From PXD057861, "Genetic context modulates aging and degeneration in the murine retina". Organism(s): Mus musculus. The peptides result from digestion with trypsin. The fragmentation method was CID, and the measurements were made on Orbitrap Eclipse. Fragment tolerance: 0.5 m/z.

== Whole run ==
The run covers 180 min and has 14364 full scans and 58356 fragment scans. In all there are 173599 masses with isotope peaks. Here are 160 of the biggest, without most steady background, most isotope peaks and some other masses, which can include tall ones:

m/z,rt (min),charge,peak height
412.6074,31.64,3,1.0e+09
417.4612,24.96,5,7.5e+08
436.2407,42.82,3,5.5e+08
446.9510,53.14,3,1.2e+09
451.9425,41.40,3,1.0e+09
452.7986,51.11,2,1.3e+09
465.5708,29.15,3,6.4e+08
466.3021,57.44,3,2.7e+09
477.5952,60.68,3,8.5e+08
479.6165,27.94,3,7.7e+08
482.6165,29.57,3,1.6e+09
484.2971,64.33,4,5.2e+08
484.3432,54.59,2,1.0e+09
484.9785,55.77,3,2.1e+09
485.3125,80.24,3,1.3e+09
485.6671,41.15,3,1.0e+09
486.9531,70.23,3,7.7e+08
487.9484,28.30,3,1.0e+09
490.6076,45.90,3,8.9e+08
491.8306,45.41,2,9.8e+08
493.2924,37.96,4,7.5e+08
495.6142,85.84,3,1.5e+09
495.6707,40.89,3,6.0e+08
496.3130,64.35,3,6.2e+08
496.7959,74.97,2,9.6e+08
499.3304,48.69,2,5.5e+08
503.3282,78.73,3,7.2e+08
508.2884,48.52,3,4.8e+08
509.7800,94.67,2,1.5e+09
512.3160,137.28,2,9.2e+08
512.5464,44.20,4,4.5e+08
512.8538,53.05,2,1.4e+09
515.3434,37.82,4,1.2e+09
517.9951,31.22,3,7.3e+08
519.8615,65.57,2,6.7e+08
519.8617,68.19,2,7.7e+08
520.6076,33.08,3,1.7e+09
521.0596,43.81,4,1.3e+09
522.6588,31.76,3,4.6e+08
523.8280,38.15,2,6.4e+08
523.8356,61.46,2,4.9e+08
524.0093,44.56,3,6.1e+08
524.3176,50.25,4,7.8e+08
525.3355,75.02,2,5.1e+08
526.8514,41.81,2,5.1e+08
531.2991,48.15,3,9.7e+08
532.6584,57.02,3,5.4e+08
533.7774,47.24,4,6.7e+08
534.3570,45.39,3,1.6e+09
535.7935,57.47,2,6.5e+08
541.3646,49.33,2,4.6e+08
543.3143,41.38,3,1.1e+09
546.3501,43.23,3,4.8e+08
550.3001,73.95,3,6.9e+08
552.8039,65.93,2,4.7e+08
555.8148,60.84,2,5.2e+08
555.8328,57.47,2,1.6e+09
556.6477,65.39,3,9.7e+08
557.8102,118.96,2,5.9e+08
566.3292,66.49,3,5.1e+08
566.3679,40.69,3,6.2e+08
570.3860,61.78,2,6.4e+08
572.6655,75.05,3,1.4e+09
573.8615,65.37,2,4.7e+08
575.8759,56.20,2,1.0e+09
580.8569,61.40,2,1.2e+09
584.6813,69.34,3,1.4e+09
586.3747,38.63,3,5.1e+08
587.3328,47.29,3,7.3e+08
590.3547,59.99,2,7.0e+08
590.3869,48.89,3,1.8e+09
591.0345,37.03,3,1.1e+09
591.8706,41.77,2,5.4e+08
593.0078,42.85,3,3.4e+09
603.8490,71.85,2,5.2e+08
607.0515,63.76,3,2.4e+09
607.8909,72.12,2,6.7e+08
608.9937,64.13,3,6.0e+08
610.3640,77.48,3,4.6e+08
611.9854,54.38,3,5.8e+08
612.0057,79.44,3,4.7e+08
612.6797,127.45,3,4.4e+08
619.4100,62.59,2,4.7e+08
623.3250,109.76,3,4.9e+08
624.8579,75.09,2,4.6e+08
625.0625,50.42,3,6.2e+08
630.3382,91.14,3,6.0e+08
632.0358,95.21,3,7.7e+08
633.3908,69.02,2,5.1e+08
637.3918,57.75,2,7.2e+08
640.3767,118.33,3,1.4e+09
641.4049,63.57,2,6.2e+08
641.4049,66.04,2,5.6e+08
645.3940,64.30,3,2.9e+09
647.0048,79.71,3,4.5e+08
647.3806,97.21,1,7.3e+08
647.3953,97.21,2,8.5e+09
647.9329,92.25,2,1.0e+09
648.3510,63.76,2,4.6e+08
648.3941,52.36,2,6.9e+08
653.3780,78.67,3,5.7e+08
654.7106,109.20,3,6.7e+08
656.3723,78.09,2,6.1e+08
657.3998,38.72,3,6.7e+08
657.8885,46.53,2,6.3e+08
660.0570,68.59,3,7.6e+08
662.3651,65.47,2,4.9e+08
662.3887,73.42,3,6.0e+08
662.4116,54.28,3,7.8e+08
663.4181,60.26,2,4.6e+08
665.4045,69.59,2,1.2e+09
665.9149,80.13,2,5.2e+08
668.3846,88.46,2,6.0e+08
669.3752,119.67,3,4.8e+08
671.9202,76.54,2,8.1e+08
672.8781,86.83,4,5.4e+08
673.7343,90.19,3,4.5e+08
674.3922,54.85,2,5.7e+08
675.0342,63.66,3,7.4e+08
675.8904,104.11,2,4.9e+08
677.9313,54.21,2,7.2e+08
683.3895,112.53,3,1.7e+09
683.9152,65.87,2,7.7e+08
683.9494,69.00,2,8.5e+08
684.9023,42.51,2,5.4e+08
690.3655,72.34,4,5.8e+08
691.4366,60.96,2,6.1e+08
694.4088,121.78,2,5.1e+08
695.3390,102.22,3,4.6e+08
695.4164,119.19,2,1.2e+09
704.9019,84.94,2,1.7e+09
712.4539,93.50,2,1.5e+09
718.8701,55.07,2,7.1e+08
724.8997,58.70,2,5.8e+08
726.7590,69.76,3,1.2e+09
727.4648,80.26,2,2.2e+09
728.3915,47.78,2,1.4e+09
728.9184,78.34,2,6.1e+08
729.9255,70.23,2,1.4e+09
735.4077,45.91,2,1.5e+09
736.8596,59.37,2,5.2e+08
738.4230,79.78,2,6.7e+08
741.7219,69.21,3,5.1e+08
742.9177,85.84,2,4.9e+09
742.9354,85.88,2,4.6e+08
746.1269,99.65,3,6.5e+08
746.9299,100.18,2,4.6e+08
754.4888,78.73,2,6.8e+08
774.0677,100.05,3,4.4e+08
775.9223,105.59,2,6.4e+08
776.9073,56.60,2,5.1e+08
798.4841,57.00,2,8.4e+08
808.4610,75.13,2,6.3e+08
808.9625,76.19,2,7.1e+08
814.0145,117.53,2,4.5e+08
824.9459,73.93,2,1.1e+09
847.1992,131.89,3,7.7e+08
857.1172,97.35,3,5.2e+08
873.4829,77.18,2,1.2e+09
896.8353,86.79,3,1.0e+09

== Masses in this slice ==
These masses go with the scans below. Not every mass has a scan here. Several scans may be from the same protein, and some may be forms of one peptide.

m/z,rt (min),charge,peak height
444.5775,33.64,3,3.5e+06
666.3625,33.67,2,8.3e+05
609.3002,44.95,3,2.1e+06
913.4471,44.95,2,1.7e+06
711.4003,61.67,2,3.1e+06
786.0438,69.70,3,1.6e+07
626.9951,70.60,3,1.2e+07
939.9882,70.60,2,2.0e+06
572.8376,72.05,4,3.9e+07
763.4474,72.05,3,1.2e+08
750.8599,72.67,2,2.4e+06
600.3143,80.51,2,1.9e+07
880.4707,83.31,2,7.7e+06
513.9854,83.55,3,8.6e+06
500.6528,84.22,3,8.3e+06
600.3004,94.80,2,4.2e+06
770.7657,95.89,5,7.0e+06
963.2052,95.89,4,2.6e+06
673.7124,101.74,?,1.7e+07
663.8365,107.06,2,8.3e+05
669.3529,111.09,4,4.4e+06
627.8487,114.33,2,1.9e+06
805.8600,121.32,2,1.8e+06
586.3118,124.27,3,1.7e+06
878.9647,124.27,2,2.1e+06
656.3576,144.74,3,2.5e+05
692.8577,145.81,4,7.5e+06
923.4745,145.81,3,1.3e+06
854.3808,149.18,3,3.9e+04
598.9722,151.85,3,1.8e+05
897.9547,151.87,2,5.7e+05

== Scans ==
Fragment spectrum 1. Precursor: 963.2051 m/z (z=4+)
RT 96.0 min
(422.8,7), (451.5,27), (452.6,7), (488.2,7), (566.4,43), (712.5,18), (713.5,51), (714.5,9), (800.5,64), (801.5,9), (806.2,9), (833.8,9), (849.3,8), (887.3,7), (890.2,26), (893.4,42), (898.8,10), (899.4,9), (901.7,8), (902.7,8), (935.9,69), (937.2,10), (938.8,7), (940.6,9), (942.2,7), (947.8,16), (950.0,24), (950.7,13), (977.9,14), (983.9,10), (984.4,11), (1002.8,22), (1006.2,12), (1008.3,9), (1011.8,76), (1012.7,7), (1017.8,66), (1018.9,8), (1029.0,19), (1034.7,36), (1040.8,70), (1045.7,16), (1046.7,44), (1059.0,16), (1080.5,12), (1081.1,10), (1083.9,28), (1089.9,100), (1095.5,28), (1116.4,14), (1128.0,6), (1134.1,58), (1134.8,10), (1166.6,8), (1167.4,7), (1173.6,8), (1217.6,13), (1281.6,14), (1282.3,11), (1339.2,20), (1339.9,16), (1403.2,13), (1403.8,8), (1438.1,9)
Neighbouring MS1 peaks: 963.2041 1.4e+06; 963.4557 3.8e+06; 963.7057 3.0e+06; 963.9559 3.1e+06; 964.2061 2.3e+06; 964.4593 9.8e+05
Potential peptides:
  [TMTpro]-MTVAHMWFDNQIHEADTTEDQSGTSFDK[TMTpro] | near certain
Marked peaks: b5 2+ (422.8), y1 or y5 2+ (451.5), b6 2+ (488.2), y2 (566.4), b9 2+ (712.5), y3 (713.5), y3 13C (714.5), y4 (800.5), y4 13C (801.5), b12 2+ (890.2), b20 3+ (893.4), y5 (901.7), b21 3+ (935.9), y6-H2O (940.6), b24 3+ (1017.8), y7 (1045.7), b25 3+ (1046.7), b15 2+ (1059.0), b16 2+ (1116.4), b27 3+ (1134.1), b17 2+ (1166.6), y8 (1173.6), b18 2+ (1217.6), b19 2+ (1281.6), b20 2+ (1339.2), b21 2+ (1403.2)

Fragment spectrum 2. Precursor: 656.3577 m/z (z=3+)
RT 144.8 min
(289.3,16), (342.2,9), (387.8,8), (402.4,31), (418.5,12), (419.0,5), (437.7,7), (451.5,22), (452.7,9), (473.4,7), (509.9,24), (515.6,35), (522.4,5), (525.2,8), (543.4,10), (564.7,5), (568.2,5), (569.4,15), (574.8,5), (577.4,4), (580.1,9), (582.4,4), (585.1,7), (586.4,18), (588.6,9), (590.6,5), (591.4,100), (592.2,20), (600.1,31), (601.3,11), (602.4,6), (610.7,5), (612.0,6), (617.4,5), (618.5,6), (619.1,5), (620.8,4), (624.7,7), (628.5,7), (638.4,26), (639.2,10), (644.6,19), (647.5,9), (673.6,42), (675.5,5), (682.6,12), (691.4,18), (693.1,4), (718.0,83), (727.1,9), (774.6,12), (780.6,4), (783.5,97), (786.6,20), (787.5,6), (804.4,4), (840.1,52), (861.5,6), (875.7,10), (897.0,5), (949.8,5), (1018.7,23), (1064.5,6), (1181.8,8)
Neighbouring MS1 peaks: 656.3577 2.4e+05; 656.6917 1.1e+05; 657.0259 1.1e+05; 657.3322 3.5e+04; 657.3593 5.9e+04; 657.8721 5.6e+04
Potential peptides:
  [TMTpro]-LPC[Carbamidomethyl]VEDYLSAILNR | near certain
Marked peaks: y2 (289.3), y3 (402.4), b1 (418.5), b6 2+ (509.9), y4 or b2 (515.6), y5-NH3 (569.4), y5 (586.4), y10-H2O 2+ (588.6), b7 2+ (591.4), y6 (673.6), b3 (675.5), b9-H2O 2+ (682.6), b9 2+ (691.4), b10-H2O 2+ or y12-H2O 2+ (718.0), y12 2+ or b10 2+ (727.1), b4 (774.6), b11 2+ (783.5), y7 (786.6), y7 13C (787.5), b12 2+ (840.1), a5 (875.7), y8 (949.8), b6 (1018.7), b7 (1181.8)

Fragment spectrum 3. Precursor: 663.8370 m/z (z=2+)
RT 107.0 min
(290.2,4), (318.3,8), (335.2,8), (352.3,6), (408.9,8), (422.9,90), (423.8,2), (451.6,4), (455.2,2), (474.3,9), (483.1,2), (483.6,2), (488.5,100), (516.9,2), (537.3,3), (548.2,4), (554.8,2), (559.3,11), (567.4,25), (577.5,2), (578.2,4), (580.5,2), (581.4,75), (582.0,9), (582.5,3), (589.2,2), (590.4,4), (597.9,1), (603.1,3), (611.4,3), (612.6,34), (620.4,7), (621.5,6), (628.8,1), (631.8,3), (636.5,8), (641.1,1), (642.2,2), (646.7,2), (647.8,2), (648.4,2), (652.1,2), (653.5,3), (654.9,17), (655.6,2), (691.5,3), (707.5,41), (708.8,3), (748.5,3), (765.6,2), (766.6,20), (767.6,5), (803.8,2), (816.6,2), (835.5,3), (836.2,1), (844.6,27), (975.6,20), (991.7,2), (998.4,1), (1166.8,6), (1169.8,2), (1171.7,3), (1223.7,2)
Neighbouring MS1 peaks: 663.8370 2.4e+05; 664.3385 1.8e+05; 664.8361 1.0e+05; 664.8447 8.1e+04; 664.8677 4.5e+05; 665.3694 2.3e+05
Potential peptides:
  [TMTpro]-MTVAHMWF | near certain
Marked peaks: y2-NH3 (335.2), y2 (352.3), b5 2+ (422.9), b6 2+ (488.5), b2 (537.3), b7 2+ (581.4), y4 (620.4), b3 (636.5), parent-H2O 2+ (654.9), y5 (691.5), b4 (707.5), a5 (816.6), b5 (844.6), b6 (975.6)

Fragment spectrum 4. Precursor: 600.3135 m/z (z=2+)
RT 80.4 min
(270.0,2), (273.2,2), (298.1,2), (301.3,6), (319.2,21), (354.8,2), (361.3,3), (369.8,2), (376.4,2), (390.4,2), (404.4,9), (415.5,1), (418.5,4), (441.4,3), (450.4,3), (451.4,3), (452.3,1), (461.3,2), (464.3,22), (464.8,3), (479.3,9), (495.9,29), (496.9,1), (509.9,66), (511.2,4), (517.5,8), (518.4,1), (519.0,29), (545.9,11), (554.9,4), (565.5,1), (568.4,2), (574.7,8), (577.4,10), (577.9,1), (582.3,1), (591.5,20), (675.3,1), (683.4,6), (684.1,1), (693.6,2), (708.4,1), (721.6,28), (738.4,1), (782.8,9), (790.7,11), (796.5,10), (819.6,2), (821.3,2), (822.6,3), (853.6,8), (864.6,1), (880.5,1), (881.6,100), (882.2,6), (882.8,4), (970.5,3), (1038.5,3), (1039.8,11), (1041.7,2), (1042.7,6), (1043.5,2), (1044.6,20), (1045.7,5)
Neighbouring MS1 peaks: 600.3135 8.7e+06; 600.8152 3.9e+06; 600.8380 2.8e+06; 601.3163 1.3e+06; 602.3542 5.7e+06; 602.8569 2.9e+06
Potential peptides:
  [TMTpro]-VLGFC[Carbamidomethyl]HY | near certain
Marked peaks: y2-H2O (301.3), y2 (319.2), a1 (376.4), b1 (404.4), y3 (479.3), b6 2+ (509.9), b2 (517.5), b2 13C (518.4), b3 (574.7), parent-H2O 2+ (591.5), y5 (683.4), a4 (693.6), b4 (721.6), y6 (796.5), a5 (853.6), b5 (881.6)

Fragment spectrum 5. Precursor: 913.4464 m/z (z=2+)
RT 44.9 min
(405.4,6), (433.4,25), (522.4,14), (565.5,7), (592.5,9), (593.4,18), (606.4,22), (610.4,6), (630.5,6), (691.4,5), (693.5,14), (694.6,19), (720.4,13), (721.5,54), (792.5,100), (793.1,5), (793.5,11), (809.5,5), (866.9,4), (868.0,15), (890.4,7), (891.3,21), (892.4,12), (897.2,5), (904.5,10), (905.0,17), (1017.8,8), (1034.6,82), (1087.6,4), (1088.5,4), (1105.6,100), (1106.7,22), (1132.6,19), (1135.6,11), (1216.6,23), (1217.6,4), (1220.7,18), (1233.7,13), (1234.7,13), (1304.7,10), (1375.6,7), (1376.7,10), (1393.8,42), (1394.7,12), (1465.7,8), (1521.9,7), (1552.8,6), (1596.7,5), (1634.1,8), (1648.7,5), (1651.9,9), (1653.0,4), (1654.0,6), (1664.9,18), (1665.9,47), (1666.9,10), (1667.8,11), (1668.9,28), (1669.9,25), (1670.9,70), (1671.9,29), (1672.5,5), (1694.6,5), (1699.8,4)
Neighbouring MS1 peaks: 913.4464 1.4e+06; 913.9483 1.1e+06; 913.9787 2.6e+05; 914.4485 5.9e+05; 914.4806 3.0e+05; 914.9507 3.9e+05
Potential peptides:
  [TMTpro]-QC[Carbamidomethyl]QPTDTVC[Carbamidomethyl]ASVR | near certain
Marked peaks: a1 (405.4), b1 (433.4), a2 (565.5), y5 (592.5), b2 (593.4), y6 (691.4), a3 (693.5), b3 (721.5), y7 (792.5), parent-H2O 2+ (904.5), b6 (1034.6), y10-H2O (1087.6), y10 (1105.6), y10 13C (1106.7), b7 (1135.6), y11-NH3 or b8-H2O (1216.6), y11 (1233.7), y12-H2O (1375.6), b9-H2O or y12-NH3 (1376.7), y12 (1393.8), b10 (1465.7), b11 (1552.8), b12 (1651.9), b12 13C (1653.0)

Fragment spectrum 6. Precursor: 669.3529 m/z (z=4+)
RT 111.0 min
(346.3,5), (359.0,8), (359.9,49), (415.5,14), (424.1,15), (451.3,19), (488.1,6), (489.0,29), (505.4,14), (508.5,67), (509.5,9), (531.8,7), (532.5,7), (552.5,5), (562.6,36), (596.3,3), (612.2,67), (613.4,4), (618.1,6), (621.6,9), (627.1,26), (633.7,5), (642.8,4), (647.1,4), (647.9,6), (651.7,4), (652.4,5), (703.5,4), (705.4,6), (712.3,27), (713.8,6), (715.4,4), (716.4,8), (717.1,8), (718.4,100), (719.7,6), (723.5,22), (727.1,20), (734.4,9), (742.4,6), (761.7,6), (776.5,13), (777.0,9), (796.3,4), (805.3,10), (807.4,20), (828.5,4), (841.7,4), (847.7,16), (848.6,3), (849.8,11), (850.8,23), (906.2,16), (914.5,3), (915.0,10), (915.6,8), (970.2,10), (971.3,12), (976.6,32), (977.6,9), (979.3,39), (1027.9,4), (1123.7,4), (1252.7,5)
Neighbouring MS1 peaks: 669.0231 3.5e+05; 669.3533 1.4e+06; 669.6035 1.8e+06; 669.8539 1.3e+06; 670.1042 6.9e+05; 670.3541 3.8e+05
Potential peptides:
  [TMTpro]-DNLSLEFESLC[Carbamidomethyl]SEQPIGK[TMTpro] | near certain
Marked peaks: y4 2+ (359.9), y1 (451.3), y2 (508.5), y2 13C (509.5), y7 2+ (531.8), b7 2+ (562.6), y8 2+ (612.2), y3 (621.6), b8 2+ (627.1), y10 2+ (712.3), b4-H2O (716.4), y4 (718.4), b10 2+ (727.1), b4 (734.4), y11 2+ (776.5), b11 2+ (807.4), y5-H2O (828.5), b5 (847.7), b5 13C (848.6), y12 2+ (849.8), b12 2+ (850.8), b13-H2O 2+ or y13-NH3 2+ (906.2), y13 2+ (914.5), b14-H2O 2+ (970.2), y14 2+ (971.3), b6 (976.6), b6 13C (977.6), b14 2+ (979.3), b7 (1123.7), b8 (1252.7)

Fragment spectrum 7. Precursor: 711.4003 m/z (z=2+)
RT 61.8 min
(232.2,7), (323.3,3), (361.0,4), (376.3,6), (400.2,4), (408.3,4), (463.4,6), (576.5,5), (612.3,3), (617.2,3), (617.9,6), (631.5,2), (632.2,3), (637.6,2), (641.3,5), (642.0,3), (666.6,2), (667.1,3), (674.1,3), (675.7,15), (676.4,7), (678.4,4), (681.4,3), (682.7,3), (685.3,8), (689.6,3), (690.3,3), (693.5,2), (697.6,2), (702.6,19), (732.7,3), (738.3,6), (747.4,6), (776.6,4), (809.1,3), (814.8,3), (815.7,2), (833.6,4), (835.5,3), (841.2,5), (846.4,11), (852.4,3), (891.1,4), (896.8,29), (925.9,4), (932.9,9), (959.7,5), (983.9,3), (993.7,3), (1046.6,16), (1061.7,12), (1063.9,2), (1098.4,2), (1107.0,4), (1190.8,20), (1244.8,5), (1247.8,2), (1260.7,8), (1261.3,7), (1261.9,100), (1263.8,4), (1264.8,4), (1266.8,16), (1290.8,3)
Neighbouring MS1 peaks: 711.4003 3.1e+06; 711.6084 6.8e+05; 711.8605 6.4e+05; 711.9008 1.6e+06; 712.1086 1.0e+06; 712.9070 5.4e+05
Potential peptides:
  [TMTpro]-ASIVTGVEEGR | near certain
Marked peaks: y2 (232.2), b1 (376.3), b2 (463.4), b3 (576.5), b4 (675.7), parent-H2O 2+ (702.6), y7 (747.4), b5 (776.6), b6 (833.6), y8 (846.4), y9 (959.7), y10 (1046.6), b8 (1061.7), b9 (1190.8), b10 (1247.8)

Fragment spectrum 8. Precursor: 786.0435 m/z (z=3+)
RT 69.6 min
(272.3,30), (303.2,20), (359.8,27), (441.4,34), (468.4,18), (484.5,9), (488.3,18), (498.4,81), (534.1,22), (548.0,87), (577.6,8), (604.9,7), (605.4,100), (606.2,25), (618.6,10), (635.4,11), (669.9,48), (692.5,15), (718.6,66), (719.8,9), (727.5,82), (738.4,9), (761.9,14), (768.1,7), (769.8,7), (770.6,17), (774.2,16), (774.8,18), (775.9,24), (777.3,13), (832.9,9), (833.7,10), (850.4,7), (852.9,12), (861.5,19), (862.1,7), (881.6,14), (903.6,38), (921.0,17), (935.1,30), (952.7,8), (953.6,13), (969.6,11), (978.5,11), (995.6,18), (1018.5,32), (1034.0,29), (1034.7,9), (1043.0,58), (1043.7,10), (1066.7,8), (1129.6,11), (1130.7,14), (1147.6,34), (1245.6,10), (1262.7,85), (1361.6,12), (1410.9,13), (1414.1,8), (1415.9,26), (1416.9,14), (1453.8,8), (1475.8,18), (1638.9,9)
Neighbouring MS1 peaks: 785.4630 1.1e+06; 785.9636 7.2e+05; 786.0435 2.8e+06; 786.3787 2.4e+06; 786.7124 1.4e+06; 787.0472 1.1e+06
Potential peptides:
  [TMTpro]-YHIYNVDEDNPGFSEPR | near certain
Marked peaks: y2 (272.3), b2 2+ (303.2), b3 2+ (359.8), b4 2+ (441.4), b1 (468.4), y4 (488.3), b5 2+ (498.4), b6 2+ (548.0), a2 (577.6), b2 (605.4), y5 (635.4), b8 2+ (669.9), y6 (692.5), b3 (718.6), b3 13C (719.8), b9 2+ (727.5), y13 2+ (738.4), b11 2+ (832.9), b12 2+ (861.5), b4 (881.6), y8 (903.6), b13 2+ (935.1), b14-H2O 2+ (969.6), b14 2+ or b5-NH3 (978.5), b5 (995.6), y9 (1018.5), b15-H2O 2+ (1034.0), b15 2+ (1043.0), a6 (1066.7), y10-H2O (1129.6), y10 (1147.6), y11-NH3 (1245.6), y11 (1262.7), y12 (1361.6), b9 (1453.8), y13 (1475.8), y14 (1638.9)

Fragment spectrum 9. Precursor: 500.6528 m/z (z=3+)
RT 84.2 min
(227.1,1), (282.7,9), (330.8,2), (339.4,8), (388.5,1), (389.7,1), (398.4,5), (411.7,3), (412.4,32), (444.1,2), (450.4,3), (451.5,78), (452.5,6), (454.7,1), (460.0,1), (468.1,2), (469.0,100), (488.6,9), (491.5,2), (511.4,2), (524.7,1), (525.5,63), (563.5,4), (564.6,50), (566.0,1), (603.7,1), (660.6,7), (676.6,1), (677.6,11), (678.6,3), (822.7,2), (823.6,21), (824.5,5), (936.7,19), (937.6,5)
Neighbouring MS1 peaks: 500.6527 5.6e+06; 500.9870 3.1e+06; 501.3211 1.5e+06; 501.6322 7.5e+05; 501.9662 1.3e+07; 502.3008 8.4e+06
Potential peptides:
  [TMTpro]-FINSGILK[TMTpro] | likely
  [TMTpro]-RAQYLIK[TMTpro] | long shot
The evidence is split between these peptides.
Marked peaks (first sequence): y2 2+ (282.7), y3 2+ (339.4), b5 2+ (412.4), y1 (451.5), y2 (564.6), y3-NH3 (660.6), y3 (677.6), y3 13C (678.6), b5 (823.6), b5 13C (824.5), b6 (936.7), b6 13C (937.6)

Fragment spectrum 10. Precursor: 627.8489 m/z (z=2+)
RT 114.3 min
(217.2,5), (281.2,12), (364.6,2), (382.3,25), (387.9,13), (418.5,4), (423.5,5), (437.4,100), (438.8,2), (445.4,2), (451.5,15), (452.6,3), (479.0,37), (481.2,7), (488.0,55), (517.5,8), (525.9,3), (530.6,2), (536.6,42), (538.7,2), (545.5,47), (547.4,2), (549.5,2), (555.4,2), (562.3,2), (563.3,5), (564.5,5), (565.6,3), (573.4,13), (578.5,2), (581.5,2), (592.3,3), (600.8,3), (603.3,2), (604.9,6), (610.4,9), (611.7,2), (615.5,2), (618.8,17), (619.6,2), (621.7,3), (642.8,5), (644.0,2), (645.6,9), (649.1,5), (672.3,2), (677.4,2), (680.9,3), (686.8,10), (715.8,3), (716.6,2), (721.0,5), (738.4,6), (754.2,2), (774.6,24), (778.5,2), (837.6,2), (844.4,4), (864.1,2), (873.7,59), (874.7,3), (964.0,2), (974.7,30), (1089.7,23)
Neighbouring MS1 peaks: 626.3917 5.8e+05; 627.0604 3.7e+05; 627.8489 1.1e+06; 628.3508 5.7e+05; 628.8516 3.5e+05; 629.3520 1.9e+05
Potential peptides:
  [TMTpro]-LVQEVTDF | near certain
Marked peaks: y2 (281.2), y3 (382.3), b1 (418.5), y4 (481.2), b2 (517.5), y5 (610.4), parent-H2O 2+ (618.8), b3 (645.6), y6 (738.4), b4 (774.6), y7 (837.6), b5 (873.7), b5 13C (874.7), b6 (974.7), b7 (1089.7)

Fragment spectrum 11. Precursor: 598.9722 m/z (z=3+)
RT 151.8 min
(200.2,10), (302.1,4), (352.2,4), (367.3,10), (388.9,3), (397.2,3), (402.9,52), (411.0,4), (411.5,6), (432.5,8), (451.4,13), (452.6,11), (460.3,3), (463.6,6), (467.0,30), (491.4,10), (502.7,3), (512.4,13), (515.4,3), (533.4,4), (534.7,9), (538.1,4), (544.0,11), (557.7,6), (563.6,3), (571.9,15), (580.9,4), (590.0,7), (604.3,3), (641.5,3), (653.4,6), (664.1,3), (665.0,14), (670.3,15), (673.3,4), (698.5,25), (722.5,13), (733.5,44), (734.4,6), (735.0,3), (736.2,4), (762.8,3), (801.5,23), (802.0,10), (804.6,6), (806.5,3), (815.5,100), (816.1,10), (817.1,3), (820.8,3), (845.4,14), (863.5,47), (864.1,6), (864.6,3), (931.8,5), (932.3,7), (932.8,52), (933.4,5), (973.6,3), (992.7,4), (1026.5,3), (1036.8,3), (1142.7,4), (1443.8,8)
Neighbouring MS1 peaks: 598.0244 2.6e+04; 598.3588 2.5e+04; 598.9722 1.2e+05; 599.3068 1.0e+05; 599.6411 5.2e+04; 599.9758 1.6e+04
Potential peptides:
  [TMTpro]-WLEAQPIGEDWF | near certain
Marked peaks: y2 (352.2), b3 2+ (367.3), b4 2+ (402.9), b5 2+ (467.0), b1 (491.4), b6 2+ (515.4), b7 2+ (571.9), y5 (653.4), b9 2+ (665.0), b10 2+ (722.5), b3 (733.5), b3 13C (734.4), b4 (804.6), b11-H2O 2+ (806.5), b11 2+ (815.5), y7-H2O (845.4), y7 (863.5), b5 (932.8), b7 (1142.7), b10 (1443.8)

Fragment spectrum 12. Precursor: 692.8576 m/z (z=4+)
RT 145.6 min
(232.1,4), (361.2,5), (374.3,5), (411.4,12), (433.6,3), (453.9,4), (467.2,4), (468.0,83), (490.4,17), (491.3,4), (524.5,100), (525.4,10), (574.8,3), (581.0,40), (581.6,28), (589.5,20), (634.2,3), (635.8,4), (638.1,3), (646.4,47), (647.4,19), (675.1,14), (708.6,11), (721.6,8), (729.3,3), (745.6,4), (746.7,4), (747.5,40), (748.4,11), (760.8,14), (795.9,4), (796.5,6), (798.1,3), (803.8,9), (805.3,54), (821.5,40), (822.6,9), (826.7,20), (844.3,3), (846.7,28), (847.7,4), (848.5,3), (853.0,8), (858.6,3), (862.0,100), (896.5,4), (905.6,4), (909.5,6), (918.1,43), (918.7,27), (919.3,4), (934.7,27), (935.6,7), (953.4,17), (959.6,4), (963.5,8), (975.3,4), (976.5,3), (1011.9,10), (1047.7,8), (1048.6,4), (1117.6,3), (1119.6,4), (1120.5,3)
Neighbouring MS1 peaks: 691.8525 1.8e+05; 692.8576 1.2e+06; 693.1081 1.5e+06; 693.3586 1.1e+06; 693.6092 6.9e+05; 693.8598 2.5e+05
Relative to scan 7, the neutral mass is about 1346.62 Da heavier. Shared peaks include that scan's y7, y8 and y9.
Potential peptides:
  [TMTpro]-QAADMILLDDNFASIVTGVEEGR | near certain
Marked peaks: y7 2+ (374.3), b5 2+ (411.4), b6 2+ (468.0), y4 (490.4), y4 13C (491.3), b8 2+ (581.0), y5 (589.5), y6 (646.4), y6 13C (647.4), y7 (747.5), y7 13C (748.4), y15 2+ (805.3), b5 (821.5), b5 13C (822.6), b12 2+ (826.7), y8 (846.7), y8 13C (847.7), b14 2+ (905.6), y17 2+ (918.1), b6 (934.7), b6 13C (935.6), b15-H2O 2+ (953.4), y9 (959.6), b16 2+ (1011.9), b7 (1047.7), b7 13C (1048.6)

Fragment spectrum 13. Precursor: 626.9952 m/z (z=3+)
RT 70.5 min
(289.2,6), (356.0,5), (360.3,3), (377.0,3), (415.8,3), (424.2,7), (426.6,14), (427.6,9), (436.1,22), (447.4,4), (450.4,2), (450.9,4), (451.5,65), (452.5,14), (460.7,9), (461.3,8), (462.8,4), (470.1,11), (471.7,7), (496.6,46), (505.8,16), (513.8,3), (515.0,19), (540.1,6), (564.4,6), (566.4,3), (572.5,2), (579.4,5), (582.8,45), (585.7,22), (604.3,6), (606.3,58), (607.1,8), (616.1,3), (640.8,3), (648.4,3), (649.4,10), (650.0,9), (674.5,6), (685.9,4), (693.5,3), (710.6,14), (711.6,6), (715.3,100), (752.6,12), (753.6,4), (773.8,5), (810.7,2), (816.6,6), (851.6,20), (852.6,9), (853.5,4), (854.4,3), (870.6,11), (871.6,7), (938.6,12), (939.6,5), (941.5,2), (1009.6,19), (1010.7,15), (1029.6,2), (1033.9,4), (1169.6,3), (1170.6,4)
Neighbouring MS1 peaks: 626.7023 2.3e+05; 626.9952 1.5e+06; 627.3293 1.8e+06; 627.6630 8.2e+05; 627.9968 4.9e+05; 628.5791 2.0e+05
Potential peptides:
  [TMTpro]-GGFGEVSAC[Carbamidomethyl]QMK[TMTpro] | near certain
Marked peaks: y3 2+ (356.0), b6 2+ (426.6), y4 2+ (436.1), y1 (451.5), y1 13C (452.5), b7 2+ (470.1), b8-H2O 2+ (496.6), y6 2+ (515.0), b3 (566.4), y2 (582.8), b9 2+ (585.7), b10 2+ (649.4), y3 (710.6), y3 13C (711.6), b11 2+ (715.3), b5 (752.6), b5 13C (753.6), b6 (851.6), y4 (870.6), y4 13C (871.6), b7 (938.6), b7 13C (939.6), b8 (1009.6), b8 13C (1010.7), b9 (1169.6)

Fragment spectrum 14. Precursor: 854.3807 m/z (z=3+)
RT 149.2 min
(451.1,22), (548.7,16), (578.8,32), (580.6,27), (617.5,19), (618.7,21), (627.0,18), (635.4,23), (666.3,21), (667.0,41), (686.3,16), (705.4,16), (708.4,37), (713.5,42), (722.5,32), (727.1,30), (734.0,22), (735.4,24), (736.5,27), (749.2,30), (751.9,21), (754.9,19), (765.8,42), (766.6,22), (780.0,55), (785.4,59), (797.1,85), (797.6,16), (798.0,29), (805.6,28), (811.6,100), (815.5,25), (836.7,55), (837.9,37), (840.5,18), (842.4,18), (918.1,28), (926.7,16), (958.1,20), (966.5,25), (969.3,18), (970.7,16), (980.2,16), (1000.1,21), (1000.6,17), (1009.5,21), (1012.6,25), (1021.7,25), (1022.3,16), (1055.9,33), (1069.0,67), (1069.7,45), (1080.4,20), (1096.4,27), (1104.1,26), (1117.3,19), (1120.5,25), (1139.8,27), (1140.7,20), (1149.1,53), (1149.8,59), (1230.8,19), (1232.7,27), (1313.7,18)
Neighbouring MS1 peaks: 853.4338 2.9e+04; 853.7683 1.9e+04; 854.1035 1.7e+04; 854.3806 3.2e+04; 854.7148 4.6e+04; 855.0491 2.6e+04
Potential peptides:
  [TMTpro]-GFAFDC[Carbamidomethyl]DDVNFTTDNLC[Carbamidomethyl]FV | very likely
Marked peaks: b9 2+ (666.3), b11 2+ (797.1), b5 (842.4), y8 (969.3), b15 2+ (1012.6), b16 2+ (1069.0), b7 (1117.3), b17 2+ (1149.1), b8 (1232.7)

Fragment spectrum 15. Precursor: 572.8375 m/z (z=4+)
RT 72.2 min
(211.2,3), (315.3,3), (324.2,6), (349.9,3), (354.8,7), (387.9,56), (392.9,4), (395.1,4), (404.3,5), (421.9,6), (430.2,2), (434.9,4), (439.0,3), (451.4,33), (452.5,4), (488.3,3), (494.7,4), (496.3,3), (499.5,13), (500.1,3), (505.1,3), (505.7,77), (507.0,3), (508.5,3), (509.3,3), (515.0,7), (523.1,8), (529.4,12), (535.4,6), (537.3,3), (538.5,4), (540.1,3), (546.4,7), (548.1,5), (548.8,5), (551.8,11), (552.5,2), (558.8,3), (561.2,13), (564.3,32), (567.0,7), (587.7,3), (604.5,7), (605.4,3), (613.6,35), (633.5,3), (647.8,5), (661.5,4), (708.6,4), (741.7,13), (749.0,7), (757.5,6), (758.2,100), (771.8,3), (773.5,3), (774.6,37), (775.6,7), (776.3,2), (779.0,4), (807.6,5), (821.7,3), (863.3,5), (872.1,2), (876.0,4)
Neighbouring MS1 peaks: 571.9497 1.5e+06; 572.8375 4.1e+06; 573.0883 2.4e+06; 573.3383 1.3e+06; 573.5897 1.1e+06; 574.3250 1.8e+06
Potential peptides:
  [TMTpro]-LQTC[Carbamidomethyl]C[Carbamidomethyl]DK[TMTpro]PLLK[TMTpro] | near certain
Marked peaks: y4 2+ (387.9), y1 (451.4), y1 13C (452.5), b2-NH3 (529.4), y2 (564.3), y7 2+ (741.7), b7 2+ (758.2), y4 (774.6), y4 13C (775.6), b4 (807.6)

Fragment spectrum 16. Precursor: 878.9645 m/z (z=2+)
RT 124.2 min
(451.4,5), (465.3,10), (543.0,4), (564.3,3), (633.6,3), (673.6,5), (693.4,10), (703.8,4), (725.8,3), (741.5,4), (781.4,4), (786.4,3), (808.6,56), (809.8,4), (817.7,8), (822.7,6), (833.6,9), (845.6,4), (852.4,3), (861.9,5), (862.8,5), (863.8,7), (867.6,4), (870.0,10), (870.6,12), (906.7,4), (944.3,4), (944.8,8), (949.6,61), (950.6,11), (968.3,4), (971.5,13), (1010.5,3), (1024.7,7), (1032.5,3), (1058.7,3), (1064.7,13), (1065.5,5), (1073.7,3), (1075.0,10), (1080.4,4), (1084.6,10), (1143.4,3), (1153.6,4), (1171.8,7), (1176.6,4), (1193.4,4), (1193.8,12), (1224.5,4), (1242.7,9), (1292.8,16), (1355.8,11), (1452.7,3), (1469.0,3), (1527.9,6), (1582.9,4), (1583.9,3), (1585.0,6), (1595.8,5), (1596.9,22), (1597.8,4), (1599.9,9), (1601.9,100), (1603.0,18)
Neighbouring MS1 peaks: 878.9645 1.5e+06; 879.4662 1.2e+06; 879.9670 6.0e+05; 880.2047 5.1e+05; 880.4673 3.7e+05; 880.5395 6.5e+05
Against scan 2, the neutral mass is about 210.14 Da lighter. Recurring here: that scan's y6 and y8. Moved by the same mass: that scan's b3 to 465.3 (b1 here), b4 to 564.3 (b2 here), b6 to 808.6 (b4 here), b7 to 971.5 (b5 here).
Potential peptides:
  [TMTpro]-C[Carbamidomethyl]VEDYLSAILNR | near certain
Marked peaks: b1 (465.3), b2 (564.3), y6 (673.6), b3 (693.4), b4 (808.6), b4 13C (809.8), parent-H2O 2+ (870.0), y8 (949.6), y8 13C (950.6), b5 (971.5), y9 (1064.7), y9 13C (1065.5), b6 (1084.6), b7-H2O (1153.6), b7 (1171.8), y10-NH3 (1176.6), y10 (1193.8), b8 (1242.7), y11 (1292.8), b9 (1355.8), b10 (1469.0), b11 (1582.9), b11 13C (1583.9)

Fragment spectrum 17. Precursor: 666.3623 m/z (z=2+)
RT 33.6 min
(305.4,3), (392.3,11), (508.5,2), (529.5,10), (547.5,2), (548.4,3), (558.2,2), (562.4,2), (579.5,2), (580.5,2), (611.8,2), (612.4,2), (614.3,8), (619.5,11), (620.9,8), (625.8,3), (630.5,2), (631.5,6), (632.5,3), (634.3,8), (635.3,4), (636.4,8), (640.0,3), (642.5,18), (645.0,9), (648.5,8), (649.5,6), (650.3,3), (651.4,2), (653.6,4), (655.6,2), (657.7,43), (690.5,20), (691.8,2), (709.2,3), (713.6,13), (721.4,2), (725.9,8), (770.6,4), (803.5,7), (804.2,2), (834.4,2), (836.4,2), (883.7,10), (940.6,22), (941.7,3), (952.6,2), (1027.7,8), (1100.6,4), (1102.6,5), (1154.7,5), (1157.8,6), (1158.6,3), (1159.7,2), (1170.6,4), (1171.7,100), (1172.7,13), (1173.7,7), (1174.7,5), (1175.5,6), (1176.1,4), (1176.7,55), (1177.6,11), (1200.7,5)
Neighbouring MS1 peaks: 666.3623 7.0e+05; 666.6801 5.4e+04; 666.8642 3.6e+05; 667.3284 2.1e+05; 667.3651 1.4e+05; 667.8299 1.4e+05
Potential peptides:
  [TMTpro]-SHIAGLC[Carbamidomethyl]NR | near certain
Marked peaks: b1 (392.3), b2 (529.5), a3 (614.3), y5 (619.5), b3 (642.5), parent-H2O 2+ (657.7), y6 (690.5), b4 (713.6), b5 (770.6), y7 (803.5), b6 (883.7), y8 (940.6), y8 13C (941.7), b8 (1157.8), b8 13C (1158.6)

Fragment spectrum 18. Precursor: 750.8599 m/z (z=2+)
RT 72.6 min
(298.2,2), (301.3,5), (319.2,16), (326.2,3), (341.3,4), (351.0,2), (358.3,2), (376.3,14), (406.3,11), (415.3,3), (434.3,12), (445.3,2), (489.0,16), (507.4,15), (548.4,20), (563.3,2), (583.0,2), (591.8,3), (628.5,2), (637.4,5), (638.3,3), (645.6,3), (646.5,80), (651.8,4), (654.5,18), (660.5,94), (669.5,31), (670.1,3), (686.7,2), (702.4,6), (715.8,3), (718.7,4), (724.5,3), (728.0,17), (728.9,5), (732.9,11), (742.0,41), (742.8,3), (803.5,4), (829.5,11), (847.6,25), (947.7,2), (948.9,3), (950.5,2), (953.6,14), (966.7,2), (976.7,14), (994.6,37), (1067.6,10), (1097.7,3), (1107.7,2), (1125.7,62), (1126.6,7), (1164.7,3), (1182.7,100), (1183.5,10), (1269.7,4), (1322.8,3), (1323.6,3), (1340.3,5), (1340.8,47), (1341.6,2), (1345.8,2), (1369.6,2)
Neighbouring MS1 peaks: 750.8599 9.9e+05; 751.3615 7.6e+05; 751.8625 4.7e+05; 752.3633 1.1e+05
Potential peptides:
  [TMTpro]-ENPTTFMGHY | near certain
Marked peaks: y2-H2O (301.3), y2 (319.2), y3-H2O (358.3), y3 (376.3), a1 (406.3), b1 (434.3), y4 (507.4), b2 (548.4), b3-NH3 (628.5), b3 (645.6), y5 (654.5), b9 2+ (660.5), parent-H2O 2+ (742.0), b5-H2O (829.5), b5 (847.6), y8 (953.6), b6-H2O (976.7), b6 (994.6), y9 (1067.6), a7 (1097.7), b7-H2O (1107.7), b7 (1125.7), b7 13C (1126.6), b8-H2O (1164.7), b8 (1182.7), b8 13C (1183.5)

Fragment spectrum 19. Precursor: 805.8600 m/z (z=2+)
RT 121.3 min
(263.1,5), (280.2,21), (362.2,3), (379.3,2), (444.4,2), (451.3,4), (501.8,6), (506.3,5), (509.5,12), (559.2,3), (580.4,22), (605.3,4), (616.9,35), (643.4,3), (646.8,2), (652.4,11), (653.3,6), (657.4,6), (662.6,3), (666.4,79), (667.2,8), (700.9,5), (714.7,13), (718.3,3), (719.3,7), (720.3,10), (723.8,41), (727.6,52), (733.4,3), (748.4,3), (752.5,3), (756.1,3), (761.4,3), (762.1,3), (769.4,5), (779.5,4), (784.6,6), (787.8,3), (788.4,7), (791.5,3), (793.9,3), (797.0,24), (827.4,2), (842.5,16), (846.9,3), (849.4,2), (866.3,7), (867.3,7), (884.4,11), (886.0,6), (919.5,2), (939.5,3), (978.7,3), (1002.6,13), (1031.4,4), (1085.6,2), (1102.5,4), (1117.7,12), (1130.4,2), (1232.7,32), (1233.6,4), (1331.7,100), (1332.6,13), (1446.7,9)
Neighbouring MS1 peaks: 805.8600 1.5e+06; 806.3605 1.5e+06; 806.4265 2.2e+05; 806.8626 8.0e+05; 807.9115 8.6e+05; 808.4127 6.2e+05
Compared with scan 14, this peptide measures about 950.41 Da lighter. The peaks in common include that scan's b5, b7 and b8.
Potential peptides:
  [TMTpro]-GFAFDC[Carbamidomethyl]DDVNF | near certain
Marked peaks: y2-NH3 (263.1), y2 (280.2), y3 (379.3), b2 (509.5), b3 (580.4), b4 (727.6), y6 (769.4), parent-H2O 2+ (797.0), b5 (842.5), y7-H2O (866.3), y7-NH3 (867.3), y7 (884.4), b6 (1002.6), y8 (1031.4), y9-NH3 (1085.6), y9 (1102.5), b7 (1117.7), b8 (1232.7), b8 13C (1233.6), b9 (1331.7), b9 13C (1332.6)

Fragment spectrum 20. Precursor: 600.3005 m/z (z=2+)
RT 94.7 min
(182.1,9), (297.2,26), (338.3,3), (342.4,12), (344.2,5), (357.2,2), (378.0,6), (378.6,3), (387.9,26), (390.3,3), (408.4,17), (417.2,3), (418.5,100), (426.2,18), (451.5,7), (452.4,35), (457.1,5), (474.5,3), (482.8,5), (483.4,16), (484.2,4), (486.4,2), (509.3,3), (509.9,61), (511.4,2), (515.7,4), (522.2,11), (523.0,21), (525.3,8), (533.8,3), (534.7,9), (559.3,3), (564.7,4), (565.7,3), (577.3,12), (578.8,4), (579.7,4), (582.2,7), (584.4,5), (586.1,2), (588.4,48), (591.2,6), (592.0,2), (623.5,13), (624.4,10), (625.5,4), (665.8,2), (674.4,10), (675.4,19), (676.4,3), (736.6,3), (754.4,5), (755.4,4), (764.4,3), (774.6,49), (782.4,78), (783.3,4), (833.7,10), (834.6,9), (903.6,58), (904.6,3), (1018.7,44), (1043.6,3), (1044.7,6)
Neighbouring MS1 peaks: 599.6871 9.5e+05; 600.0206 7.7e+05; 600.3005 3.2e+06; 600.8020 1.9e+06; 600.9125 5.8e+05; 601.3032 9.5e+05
Against scan 2, the neutral mass is about 767.46 Da lighter. The peaks in common include scan 2's b1, b3, b4 and b6. Shifted by that mass: scan 2's y8 to 182.1 (y1 here).
Potential peptides:
  [TMTpro]-LPC[Carbamidomethyl]VEDY | near certain
Marked peaks: y1 (182.1), y2 (297.2), a1 (390.3), b1 (418.5), y3 (426.2), y4 (525.3), b3 (675.4), b3 13C (676.4), y6-H2O (764.4), b4 (774.6), y6 (782.4), y6 13C (783.3), b5 (903.6), b5 13C (904.6), b6 (1018.7)

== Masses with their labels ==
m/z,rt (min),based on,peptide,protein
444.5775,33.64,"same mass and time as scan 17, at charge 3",[TMTpro]-SHIAGLC[Carbamidomethyl]NR,Atp1a3
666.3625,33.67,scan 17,[TMTpro]-SHIAGLC[Carbamidomethyl]NR,Atp1a3
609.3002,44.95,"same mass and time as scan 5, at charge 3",[TMTpro]-QC[Carbamidomethyl]QPTDTVC[Carbamidomethyl]ASVR,Ly6h
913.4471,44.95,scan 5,[TMTpro]-QC[Carbamidomethyl]QPTDTVC[Carbamidomethyl]ASVR,Ly6h
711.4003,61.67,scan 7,[TMTpro]-ASIVTGVEEGR,Atp1a3 (or a close relative)
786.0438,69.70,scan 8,[TMTpro]-YHIYNVDEDNPGFSEPR,Grk1
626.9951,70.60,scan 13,[TMTpro]-GGFGEVSAC[Carbamidomethyl]QMK[TMTpro],Grk1
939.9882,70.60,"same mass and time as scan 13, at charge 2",[TMTpro]-GGFGEVSAC[Carbamidomethyl]QMK[TMTpro],Grk1
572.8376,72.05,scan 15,[TMTpro]-LQTC[Carbamidomethyl]C[Carbamidomethyl]DK[TMTpro]PLLK[TMTpro],Alb
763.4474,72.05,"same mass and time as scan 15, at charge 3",[TMTpro]-LQTC[Carbamidomethyl]C[Carbamidomethyl]DK[TMTpro]PLLK[TMTpro],Alb
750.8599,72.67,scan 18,[TMTpro]-ENPTTFMGHY,Alb
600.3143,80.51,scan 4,[TMTpro]-VLGFC[Carbamidomethyl]HY,Atp1a3
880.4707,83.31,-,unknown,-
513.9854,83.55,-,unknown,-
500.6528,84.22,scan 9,[TMTpro]-FINSGILK[TMTpro] (uncertain),"Ly6h, if the peptide is right"
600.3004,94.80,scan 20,[TMTpro]-LPC[Carbamidomethyl]VEDY,Alb
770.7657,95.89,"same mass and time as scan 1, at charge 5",[TMTpro]-MTVAHMWFDNQIHEADTTEDQSGTSFDK[TMTpro],Atp1a3
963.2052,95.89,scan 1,[TMTpro]-MTVAHMWFDNQIHEADTTEDQSGTSFDK[TMTpro],Atp1a3
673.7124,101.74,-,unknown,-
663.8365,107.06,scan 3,[TMTpro]-MTVAHMWF,Atp1a3 (or a close relative)
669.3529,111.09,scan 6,[TMTpro]-DNLSLEFESLC[Carbamidomethyl]SEQPIGK[TMTpro],Grk1
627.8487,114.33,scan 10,[TMTpro]-LVQEVTDF,Alb
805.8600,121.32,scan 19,[TMTpro]-GFAFDC[Carbamidomethyl]DDVNF,Atp1a3
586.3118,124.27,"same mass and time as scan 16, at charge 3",[TMTpro]-C[Carbamidomethyl]VEDYLSAILNR,Alb
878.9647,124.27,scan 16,[TMTpro]-C[Carbamidomethyl]VEDYLSAILNR,Alb
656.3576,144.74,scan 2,[TMTpro]-LPC[Carbamidomethyl]VEDYLSAILNR,Alb
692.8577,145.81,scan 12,[TMTpro]-QAADMILLDDNFASIVTGVEEGR,Atp1a3 (or a close relative)
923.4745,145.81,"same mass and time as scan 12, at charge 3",[TMTpro]-QAADMILLDDNFASIVTGVEEGR,Atp1a3 (or a close relative)
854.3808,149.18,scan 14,[TMTpro]-GFAFDC[Carbamidomethyl]DDVNFTTDNLC[Carbamidomethyl]FV,Atp1a3
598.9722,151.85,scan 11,[TMTpro]-WLEAQPIGEDWF,Grk1
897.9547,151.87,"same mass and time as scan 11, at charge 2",[TMTpro]-WLEAQPIGEDWF,Grk1

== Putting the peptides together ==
- Scans 1, 3, 4, 7, 12, 14, 17 and 19: 8 peptides of Sodium/potassium-transporting ATPase subunit alpha-3 (Atp1a3, Q6PIC6). These scans cover residues 376-403, 412-420, 542-548, 558-576 and 734-756 of its 1013 residues. 3 of the peptides could also come from a close relative.
- Scans 2, 10, 15, 16, 18 and 20: 6 peptides of Albumin (Alb, P07724). These scans cover residues 66-73, 153-162, 299-309 and 470-483 of its 608 residues.
- Scans 6, 8, 11 and 13: 4 peptides of Rhodopsin kinase GRK1 (Grk1, Q9WVL4). These scans cover residues 52-69, 179-190, 199-210 and 277-293 of its 564 residues.